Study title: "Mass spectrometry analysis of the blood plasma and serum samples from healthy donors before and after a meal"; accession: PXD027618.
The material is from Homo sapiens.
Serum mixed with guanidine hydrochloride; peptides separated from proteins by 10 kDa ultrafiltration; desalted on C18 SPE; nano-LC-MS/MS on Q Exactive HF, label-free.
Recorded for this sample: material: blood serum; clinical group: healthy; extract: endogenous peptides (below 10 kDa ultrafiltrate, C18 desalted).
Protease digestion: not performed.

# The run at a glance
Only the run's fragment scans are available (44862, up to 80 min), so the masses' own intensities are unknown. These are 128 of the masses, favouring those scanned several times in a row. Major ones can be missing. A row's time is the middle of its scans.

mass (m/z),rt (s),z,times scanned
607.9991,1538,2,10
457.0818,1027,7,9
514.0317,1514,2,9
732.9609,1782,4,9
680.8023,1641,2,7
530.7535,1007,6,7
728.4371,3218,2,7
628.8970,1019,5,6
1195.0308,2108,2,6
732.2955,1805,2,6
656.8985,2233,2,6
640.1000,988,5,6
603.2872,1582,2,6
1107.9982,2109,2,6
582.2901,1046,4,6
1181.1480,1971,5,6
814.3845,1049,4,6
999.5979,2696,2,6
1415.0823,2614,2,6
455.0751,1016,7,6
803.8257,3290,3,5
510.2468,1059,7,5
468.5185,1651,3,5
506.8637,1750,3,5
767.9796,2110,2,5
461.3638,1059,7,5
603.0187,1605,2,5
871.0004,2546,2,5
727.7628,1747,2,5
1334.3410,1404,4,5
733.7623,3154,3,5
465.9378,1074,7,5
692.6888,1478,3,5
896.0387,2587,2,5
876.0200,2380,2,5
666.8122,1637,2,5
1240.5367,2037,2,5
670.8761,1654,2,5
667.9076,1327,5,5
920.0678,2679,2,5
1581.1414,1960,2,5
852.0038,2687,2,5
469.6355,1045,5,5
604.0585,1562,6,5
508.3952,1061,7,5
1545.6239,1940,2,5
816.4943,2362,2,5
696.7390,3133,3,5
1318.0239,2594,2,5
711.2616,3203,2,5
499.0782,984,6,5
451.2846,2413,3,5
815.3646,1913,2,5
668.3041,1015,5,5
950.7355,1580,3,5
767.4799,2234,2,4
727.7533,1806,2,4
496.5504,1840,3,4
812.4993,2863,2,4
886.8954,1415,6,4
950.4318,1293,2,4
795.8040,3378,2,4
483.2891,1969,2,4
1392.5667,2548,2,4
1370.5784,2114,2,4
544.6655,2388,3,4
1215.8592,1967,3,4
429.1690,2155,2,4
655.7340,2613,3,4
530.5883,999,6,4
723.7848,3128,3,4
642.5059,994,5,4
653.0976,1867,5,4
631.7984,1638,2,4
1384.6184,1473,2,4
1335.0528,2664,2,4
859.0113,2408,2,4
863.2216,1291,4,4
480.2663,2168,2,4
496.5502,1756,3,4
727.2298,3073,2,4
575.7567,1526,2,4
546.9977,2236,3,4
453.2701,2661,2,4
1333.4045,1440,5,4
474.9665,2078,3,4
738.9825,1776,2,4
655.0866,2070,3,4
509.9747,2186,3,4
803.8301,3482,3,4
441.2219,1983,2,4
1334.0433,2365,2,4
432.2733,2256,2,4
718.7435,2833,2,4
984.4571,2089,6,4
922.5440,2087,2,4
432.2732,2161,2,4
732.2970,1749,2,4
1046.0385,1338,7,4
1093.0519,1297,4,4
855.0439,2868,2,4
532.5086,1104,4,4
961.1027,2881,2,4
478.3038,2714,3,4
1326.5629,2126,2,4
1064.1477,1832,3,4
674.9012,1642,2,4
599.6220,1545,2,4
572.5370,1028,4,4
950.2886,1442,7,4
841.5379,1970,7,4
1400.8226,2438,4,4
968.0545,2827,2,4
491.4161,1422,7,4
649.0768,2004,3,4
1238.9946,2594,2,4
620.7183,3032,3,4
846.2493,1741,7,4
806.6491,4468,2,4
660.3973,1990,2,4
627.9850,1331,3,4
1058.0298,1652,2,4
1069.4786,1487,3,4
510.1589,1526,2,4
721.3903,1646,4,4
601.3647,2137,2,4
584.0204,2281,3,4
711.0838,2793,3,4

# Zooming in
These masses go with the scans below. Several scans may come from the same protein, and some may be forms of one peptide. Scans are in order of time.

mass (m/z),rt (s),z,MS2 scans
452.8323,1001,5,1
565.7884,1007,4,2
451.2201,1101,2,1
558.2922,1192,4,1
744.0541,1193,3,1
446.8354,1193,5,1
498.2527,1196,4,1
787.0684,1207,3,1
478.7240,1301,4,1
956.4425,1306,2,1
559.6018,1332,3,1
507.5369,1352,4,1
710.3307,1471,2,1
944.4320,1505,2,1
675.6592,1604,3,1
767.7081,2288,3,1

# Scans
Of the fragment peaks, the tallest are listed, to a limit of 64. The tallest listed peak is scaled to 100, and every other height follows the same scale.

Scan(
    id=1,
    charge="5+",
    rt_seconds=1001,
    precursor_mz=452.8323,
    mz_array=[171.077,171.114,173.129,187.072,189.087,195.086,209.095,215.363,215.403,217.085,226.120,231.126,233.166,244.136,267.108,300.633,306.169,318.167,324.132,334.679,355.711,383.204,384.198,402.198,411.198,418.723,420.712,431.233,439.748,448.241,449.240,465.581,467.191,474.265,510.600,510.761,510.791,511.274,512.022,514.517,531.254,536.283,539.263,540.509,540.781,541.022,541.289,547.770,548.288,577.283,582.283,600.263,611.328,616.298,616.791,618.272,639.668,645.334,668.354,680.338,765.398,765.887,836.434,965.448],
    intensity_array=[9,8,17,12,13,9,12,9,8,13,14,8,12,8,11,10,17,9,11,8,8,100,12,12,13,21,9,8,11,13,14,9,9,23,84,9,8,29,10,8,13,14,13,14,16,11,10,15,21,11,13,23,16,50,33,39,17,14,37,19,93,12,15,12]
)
Best match: TDKGESLGIKHEEAPGHRPTT (99%)
Matched peaks:
383.20,y7++
765.40,y7
510.60,y14+++
616.30,y11++
618.27,b6
668.35,y6
474.27,y4
600.26,b6-H2O
548.29,y15+++
418.72,y8++
680.34,y12++
306.17,y5++
611.33,y5
547.77,y10++
836.43,y8
226.12,internal-APG
189.09,a2
217.09,b2
411.20,y11+++
448.24,internal-PGHR
402.20,b4
187.07,internal-GE
267.11,internal-HE
300.63,b6-H2O++
318.17,y3
467.19,internal-HEEA
195.09,internal-GH
334.68,y6++
171.11,internal-LG

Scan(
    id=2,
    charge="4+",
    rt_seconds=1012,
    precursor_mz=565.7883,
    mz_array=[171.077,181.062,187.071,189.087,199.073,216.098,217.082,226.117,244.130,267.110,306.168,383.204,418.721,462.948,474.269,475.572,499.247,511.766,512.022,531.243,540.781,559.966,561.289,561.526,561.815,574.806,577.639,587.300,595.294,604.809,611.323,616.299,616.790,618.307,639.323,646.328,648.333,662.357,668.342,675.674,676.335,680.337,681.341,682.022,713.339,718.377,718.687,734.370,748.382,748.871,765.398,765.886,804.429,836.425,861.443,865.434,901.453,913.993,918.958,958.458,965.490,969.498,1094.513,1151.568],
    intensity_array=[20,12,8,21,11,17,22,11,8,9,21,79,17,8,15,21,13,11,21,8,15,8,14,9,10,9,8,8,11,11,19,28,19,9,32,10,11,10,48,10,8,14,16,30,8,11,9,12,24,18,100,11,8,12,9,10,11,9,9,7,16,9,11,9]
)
Same neutral mass as scan 1, in a different charge state and at about the same time. Recurring here: that scan's y5++, y6, y7, y7++, y8, y8++, y11++ and y12++.
Best match: TDKGESLGIKHEEAPGHRPTT (99%)
Matched peaks:
765.40,y7
383.20,y7++
668.34,y6
639.32,y18+++
682.02,y19+++
616.30,y11++
748.38,b14++
217.08,b2
306.17,y5++
189.09,a2
475.57,b13+++
611.32,y5
418.72,y8++
965.49,y9
474.27,y4
680.34,y12++
561.29,p-H2O++++
499.25,b14+++
836.43,y8
226.12,internal-APG
511.77,y19++++
1094.51,y10
648.33,b12++
199.07,b2-H2O
901.45,b9
267.11,internal-HE
574.81,b11-H2O++
561.53,p-NH3++++
531.24,b5
187.07,internal-GE
713.34,b7-H2O
244.13,internal-DK

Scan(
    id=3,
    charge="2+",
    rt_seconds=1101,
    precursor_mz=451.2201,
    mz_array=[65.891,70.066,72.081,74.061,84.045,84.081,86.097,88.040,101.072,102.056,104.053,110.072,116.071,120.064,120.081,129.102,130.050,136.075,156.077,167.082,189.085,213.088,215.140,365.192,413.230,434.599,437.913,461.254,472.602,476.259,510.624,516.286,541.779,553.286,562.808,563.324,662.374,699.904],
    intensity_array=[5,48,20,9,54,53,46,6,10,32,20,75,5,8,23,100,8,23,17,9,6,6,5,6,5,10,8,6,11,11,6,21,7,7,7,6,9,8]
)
Best match: none found

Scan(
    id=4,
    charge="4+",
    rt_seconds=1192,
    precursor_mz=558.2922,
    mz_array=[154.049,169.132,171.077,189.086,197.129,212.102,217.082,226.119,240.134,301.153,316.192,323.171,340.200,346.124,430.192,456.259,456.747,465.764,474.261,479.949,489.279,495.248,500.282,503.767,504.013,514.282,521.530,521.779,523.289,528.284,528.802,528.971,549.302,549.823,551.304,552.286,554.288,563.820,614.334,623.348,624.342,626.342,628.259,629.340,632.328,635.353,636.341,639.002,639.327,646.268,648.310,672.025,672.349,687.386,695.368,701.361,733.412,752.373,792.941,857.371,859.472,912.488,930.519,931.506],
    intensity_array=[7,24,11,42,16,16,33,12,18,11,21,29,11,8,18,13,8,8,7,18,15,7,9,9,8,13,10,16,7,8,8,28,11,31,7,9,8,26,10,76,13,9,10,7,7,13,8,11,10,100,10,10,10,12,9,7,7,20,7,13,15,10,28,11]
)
Best match: SEEKGDPNKPSGFRSVKAPVT (90%)
Matched peaks:
646.27,b6
623.35,y12++
189.09,a2
217.08,b2
528.97,y15+++
316.19,y3
430.19,internal-EKGD
857.37,b8
687.39,y13++
639.00,b18+++
301.15,internal-KGD
340.20,internal-PNK
672.03,y19+++
628.26,b6-H2O
614.33,y12-H2O++
346.12,b3
792.94,y15++

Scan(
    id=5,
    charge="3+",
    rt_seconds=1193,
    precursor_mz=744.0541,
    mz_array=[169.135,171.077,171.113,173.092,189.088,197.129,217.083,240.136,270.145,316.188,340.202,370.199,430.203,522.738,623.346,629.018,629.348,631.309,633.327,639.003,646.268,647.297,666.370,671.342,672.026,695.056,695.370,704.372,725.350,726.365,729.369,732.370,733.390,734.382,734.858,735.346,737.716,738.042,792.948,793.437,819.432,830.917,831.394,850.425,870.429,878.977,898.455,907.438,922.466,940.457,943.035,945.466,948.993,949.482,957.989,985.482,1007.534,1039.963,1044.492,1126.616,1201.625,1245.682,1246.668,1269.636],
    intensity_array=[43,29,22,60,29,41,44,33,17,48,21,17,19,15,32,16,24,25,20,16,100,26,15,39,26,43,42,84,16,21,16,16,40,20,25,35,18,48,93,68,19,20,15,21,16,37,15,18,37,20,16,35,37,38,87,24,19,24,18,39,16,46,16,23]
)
The same neutral mass as scan 4, in a different charge state and at about the same time. The peaks in common include scan 4's b2, b6, y3, y12++, y15++ and y19+++.
Best match: SEEKGDPNKPSGFRSVKAPVT (90%)
Matched peaks:
646.27,b6
792.95,y15++
957.99,b18++
738.04,p-H2O+++
316.19,y3
1245.68,y12
217.08,b2
949.48,b18-NH3++
948.99,b18-H2O++
878.98,y17++
922.47,b17++
623.35,y12++
189.09,a2
672.03,y19+++
629.35,y18+++ iso1
1007.53,y19++
629.02,y18+++
943.04,y18++

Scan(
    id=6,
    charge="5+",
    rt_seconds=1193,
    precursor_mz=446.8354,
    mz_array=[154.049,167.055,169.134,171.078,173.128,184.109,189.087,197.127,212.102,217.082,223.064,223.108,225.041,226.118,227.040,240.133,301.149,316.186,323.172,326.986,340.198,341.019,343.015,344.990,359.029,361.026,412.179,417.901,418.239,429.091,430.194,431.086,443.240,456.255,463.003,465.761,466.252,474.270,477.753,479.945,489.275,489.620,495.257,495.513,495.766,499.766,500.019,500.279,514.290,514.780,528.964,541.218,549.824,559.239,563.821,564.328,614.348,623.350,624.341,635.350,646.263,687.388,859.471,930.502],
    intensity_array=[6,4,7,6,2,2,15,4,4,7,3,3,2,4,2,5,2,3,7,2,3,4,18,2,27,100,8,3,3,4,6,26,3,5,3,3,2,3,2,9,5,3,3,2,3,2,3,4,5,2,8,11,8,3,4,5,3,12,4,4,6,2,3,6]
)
The same neutral mass as scan 5, at another charge and at about the same time. Shared peaks include that scan's b2, b6, y3 and y12++.
Best match: SEEKGDPNKPSGFRSVKAPVT (90%)
Matched peaks:
189.09,a2
623.35,y12++
528.96,y15+++
217.08,b2
646.26,b6
614.35,y12-H2O++
316.19,y3
687.39,y13++

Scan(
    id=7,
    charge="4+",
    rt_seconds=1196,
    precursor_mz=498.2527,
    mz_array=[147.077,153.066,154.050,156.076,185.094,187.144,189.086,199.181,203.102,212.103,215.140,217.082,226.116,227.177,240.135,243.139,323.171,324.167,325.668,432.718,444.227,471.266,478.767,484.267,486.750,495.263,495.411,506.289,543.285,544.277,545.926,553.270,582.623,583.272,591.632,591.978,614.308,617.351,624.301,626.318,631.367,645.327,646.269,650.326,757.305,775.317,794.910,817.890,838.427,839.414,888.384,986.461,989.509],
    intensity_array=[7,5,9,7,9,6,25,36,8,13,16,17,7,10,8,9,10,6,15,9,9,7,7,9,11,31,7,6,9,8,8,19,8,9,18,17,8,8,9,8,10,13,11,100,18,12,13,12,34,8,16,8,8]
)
Best match: ILESEEKGDPNKPSGFRS (90%)
Matched peaks:
650.33,y6
199.18,a2
495.26,y9++
553.27,y5
325.67,y6++
645.33,y12++
817.89,y15++
486.75,y9-NH3++
227.18,b2
626.32,y17+++
989.51,y9

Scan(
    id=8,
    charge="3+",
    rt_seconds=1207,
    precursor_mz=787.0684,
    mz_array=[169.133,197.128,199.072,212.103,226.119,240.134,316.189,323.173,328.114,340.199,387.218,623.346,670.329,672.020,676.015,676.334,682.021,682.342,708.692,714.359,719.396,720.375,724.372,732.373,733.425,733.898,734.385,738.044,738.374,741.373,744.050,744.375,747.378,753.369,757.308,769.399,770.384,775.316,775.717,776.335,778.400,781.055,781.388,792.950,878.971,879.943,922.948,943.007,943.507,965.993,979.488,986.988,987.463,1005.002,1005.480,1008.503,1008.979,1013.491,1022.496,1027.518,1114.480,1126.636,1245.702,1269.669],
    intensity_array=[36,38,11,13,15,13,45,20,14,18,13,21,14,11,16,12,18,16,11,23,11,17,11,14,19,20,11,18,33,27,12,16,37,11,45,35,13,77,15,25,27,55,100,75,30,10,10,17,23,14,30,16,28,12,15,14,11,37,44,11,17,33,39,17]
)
Compared with scan 6, this peptide measures about 129.04 Da heavier. The peaks in common include that scan's y3 and y12++. Shifted by that mass: that scan's b6 to 775.32 (b7 here).
Best match: ESEEKGDPNKPSGFRSVKAPVT (90%)
Matched peaks:
781.39,p-NH3+++
775.32,b7
792.95,y15++
781.06,p-H2O+++
757.31,b7-H2O
316.19,y3
1022.50,b19++
1245.70,y12
197.13,internal-PV
1013.49,b19-H2O++
169.13,internal-PV-CO
878.97,y17++
943.51,y18++ iso1
623.35,y12++
340.20,internal-PNK
1114.48,b10
943.01,y18++
986.99,b18++
328.11,b3-H2O
387.22,y4
212.10,internal-PN
744.05,y21+++
199.07,b2-H2O
922.95,b17++

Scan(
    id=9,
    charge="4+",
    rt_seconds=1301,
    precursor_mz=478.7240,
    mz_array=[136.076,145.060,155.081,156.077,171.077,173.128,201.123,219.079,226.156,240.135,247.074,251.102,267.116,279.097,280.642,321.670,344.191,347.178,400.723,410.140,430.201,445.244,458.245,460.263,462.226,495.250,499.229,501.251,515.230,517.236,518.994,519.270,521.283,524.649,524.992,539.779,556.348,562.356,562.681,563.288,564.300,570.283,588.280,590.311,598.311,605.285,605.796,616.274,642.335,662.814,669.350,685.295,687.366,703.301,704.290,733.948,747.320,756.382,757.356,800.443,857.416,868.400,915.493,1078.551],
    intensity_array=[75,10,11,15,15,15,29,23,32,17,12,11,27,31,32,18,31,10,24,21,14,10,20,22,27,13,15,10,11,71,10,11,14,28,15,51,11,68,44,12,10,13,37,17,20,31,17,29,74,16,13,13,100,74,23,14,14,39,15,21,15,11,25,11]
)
Best match: STRGDADMYDLPKKEDA (99%)
Matched peaks:
687.37,y6
136.08,immonium Y
703.30,b7
517.24,b5
539.78,y9++
588.28,b6
226.16,internal-PK
344.19,y6++
605.29,y10++
279.10,internal-YD
462.23,y4
915.49,y8
400.72,y7++
219.08,internal-DM-CO
800.44,y7
410.14,internal-DMY
458.25,y8++
590.31,y5
662.81,y11++
499.23,b5-H2O
171.08,b2-H2O
747.32,y13-NH3++
669.35,y6-H2O
685.30,b7-H2O
247.07,internal-DM
1078.55,y9
251.10,internal-YD-CO

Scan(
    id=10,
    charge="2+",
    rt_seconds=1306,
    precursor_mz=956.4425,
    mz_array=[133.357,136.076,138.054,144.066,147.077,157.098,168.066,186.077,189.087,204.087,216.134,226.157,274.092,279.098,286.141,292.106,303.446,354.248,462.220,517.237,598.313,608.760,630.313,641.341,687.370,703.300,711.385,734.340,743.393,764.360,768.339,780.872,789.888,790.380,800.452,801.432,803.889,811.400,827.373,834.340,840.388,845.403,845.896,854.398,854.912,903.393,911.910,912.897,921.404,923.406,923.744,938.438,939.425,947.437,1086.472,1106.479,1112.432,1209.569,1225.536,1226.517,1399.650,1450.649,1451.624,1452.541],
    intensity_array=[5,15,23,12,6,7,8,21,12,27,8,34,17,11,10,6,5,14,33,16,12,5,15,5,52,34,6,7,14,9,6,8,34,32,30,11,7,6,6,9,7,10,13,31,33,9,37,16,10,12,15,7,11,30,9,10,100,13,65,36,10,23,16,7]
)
Same neutral mass as scan 9, at another charge and at about the same time. The peaks in common include that scan's b5, b7, y4, y6 and y7.
Best match: STRGDADMYDLPKKEDA (99%)
Matched peaks:
1112.43,b10
687.37,y6
911.91,b16++
789.89,b14++
703.30,b7
462.22,y4
854.40,b15++
947.44,p-H2O++
800.45,y7
1450.65,b13
517.24,b5
136.08,immonium Y
354.25,internal-PKK
1209.57,y10
845.90,b15-NH3++
189.09,b2
279.10,internal-YD
845.40,b15-H2O++
834.34,b8
903.39,b16-NH3++
780.87,b14-H2O++

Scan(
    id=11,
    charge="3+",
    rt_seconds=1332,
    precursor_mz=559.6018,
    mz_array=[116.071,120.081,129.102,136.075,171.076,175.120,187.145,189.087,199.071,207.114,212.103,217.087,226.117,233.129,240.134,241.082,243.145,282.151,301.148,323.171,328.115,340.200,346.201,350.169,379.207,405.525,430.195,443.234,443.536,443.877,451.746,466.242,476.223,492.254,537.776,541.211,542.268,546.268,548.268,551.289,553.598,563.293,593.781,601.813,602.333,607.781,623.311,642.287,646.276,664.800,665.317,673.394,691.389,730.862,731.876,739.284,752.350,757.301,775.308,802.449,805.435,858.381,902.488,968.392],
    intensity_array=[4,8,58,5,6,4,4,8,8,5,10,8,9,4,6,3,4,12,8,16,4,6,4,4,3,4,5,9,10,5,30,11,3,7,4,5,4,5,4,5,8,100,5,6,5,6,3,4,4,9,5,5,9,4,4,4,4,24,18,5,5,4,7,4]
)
Compared with scan 8, this peptide measures about 682.40 Da lighter. The peaks in common include scan 8's b7. Shifted by that mass, divided by the ion's charge: scan 8's y12 to 563.29 (y5 here), y12++ to 282.15 (y5++ here), y15++ to 451.75 (y8++ here), y17++ to 537.78 (y10++ here), y18++ to 601.81 (y11++ here).
Best match: ESEEKGDPNKPSGFR (99%)
Matched peaks:
563.29,y5
451.75,y8++
757.30,b7-H2O
775.31,b7
282.15,y5++
466.24,y4
212.10,internal-PN
443.23,y8-NH3++
691.39,y6
199.07,b2-H2O
120.08,immonium F
189.09,a2
553.60,p-H2O+++
902.49,y8
601.81,y11++
340.20,internal-PNK
546.27,y5-NH3
430.20,internal-EKGD
805.44,y7
968.39,b9-H2O
328.12,b3-H2O
346.20,y6++
175.12,y1
243.15,internal-NK
730.86,y13++
537.78,y10++
379.21,y3

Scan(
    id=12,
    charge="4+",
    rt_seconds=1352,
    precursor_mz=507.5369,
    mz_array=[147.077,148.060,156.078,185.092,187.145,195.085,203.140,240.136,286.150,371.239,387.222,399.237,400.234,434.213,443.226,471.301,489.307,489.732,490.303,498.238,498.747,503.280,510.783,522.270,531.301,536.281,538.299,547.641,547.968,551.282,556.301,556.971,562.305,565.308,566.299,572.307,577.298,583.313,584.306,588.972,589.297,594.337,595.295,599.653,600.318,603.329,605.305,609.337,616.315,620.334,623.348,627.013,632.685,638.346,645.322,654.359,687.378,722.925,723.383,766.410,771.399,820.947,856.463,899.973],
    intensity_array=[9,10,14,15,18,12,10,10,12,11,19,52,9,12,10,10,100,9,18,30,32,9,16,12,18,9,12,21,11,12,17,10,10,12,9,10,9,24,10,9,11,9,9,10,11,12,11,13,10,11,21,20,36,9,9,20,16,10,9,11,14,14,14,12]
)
Best match: RELPSAVSRDKSSKVPSAL (99%)
Matched peaks:
399.24,b3
632.69,b18+++
583.31,b5
547.64,b15+++
654.36,b6
387.22,y4
556.30,b10++
687.38,y13++
820.95,b15++
565.31,b5-H2O
286.15,b2
620.33,b11++
371.24,a3
203.14,y2
240.14,b4-NH3++
566.30,b5-NH3
503.28,p-NH3++++
594.34,y11++

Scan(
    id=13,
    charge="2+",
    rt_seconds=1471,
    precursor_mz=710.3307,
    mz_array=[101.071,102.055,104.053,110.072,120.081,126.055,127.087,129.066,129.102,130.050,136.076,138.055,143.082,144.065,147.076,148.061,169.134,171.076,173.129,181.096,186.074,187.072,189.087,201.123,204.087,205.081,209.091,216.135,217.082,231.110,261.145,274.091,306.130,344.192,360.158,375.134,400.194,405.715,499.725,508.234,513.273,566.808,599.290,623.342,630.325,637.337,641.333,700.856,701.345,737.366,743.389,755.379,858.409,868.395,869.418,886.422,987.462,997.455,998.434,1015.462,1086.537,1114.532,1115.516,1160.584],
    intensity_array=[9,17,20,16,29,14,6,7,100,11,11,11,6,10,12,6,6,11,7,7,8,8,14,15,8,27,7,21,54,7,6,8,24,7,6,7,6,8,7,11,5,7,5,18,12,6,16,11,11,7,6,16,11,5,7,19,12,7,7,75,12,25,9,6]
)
Best match: ENRLQNMEVTDA (99%)
Matched peaks:
1015.46,b8
205.08,y2
1114.53,b9
306.13,y3
104.05,immonium M
886.42,b7
102.06,a1
755.38,b6
641.33,b5
987.46,a8
1086.54,a9
508.23,b8++
101.07,immonium Q
187.07,y2-H2O
998.43,b8-NH3
997.46,b8-H2O
375.13,internal-NME
499.73,b8-NH3++
737.37,b6-H2O
400.19,b3
360.16,internal-MEV
513.27,b4
599.29,b10-H2O++

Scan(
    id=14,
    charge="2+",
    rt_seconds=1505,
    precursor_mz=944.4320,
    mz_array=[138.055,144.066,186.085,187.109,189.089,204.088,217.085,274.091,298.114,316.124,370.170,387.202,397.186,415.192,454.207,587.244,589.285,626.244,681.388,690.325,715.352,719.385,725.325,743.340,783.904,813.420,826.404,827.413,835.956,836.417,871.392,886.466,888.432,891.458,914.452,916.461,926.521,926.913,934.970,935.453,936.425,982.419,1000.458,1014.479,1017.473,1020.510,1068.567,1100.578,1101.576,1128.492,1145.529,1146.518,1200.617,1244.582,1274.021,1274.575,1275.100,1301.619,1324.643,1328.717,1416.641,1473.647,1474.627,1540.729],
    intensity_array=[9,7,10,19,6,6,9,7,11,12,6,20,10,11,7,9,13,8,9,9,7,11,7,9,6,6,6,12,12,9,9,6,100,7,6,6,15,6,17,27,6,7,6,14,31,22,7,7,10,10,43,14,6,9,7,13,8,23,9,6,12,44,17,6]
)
Best match: SGGGGVGDGVQEPTTGNWRG (99%)
Matched peaks:
888.43,y8
1473.65,y14
1145.53,y10
1017.47,y9
1301.62,y12
589.29,y5
1416.64,y13
316.12,b5
415.19,b6
298.11,b5-H2O
1128.49,y10-NH3
397.19,b6-H2O
871.39,b11
1244.58,y11
587.24,b8
743.34,b10
690.33,y6
626.24,b9-H2O
982.42,b12-H2O
725.33,b10-H2O
454.21,b7-H2O
1000.46,y9-NH3

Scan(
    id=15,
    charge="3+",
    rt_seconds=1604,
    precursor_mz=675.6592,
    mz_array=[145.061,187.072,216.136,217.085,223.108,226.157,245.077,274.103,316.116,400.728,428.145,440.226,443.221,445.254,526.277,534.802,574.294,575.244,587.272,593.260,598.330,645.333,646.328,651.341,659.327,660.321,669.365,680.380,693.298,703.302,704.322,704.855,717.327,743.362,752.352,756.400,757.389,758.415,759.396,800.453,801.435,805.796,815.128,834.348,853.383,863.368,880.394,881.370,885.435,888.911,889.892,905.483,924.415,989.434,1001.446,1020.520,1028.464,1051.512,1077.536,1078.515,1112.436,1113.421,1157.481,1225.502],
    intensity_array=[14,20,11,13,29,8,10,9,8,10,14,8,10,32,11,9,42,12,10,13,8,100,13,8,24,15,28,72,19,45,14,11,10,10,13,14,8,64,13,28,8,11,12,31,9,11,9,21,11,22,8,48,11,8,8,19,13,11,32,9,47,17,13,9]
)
Against scan 10, this peptide measures about 113.09 Da heavier. The peaks in common include scan 10's b7, b8 and b10. Moved by the same mass: scan 10's y6 to 800.45 (y7 here).
Best match: STRGDADMYDLPKKEDAL (60%)
Matched peaks:
1112.44,b10
703.30,b7
834.35,b8
800.45,y7
400.73,y7++
717.33,b13-NH3++
1225.50,b11
Another precursor seems to contribute: SGEGDFLAEGGGVR, charge 2, m/z 675.82; its peaks: b2 145.06, b3 274.10, y5 445.25, y6 574.29, y7 645.33, y8 758.42, y9 905.48, y11 1077.54

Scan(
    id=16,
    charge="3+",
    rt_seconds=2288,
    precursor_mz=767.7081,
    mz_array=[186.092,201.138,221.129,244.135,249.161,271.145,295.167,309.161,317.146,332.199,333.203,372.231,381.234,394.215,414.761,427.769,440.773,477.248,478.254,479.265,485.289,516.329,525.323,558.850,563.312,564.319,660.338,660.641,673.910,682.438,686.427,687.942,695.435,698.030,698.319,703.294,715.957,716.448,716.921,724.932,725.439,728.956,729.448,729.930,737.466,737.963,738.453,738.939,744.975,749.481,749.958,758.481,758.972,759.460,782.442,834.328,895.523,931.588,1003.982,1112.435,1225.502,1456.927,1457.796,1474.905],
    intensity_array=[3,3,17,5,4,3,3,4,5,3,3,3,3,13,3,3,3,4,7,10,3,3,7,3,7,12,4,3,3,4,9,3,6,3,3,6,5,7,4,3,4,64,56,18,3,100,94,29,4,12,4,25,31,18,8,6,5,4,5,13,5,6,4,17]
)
Against scan 10, this peptide measures about 389.23 Da heavier. Recurring here: that scan's b7, b8 and b10.
Best match: STRGDADMYDLPKKEDALLY (90%)
Matched peaks:
1112.44,b10
834.33,b8
703.29,b7
1225.50,b11
1003.98,b18++
295.17,y2

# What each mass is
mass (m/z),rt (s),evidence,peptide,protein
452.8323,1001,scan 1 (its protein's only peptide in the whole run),TDKGESLGIKHEEAPGHRPTT,CSRP1 (rests on one peptide)
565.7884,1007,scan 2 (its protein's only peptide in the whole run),TDKGESLGIKHEEAPGHRPTT,CSRP1 (rests on one peptide)
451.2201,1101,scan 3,no label,-
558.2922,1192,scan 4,SEEKGDPNKPSGFRSVKAPVT,PDLIM1
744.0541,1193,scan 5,SEEKGDPNKPSGFRSVKAPVT,PDLIM1
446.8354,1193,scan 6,SEEKGDPNKPSGFRSVKAPVT,PDLIM1
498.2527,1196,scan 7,ILESEEKGDPNKPSGFRS,PDLIM1
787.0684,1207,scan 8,ESEEKGDPNKPSGFRSVKAPVT,PDLIM1
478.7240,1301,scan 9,STRGDADMYDLPKKEDA,EMD
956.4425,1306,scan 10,STRGDADMYDLPKKEDA,EMD
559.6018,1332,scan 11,ESEEKGDPNKPSGFR,PDLIM1
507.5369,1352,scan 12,RELPSAVSRDKSSKVPSAL,DNM1L
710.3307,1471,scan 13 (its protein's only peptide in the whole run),ENRLQNMEVTDA,SARS1 (rests on one peptide)
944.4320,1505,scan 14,SGGGGVGDGVQEPTTGNWRG,DNM1L
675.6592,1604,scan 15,STRGDADMYDLPKKEDAL (uncertain),"EMD, if the peptide is right"
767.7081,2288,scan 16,STRGDADMYDLPKKEDALLY,EMD

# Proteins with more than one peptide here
- Scans 4, 5, 6, 7, 8 and 11: 4 peptides of PDZ and LIM domain protein 1 (PDLIM1, O00151). These scans cover residues 222-245 of its 329 residues.
- Scans 9, 10 and 16: 2 peptides of Emerin (EMD, P50402). These scans cover residues 66-85 of its 254 residues. Scan 15 may belong here too.
- Scans 12 and 14: 2 peptides of Dynamin-1-like protein (DNM1L, O00429). These scans cover residues 522-540 and 572-591 of its 736 residues.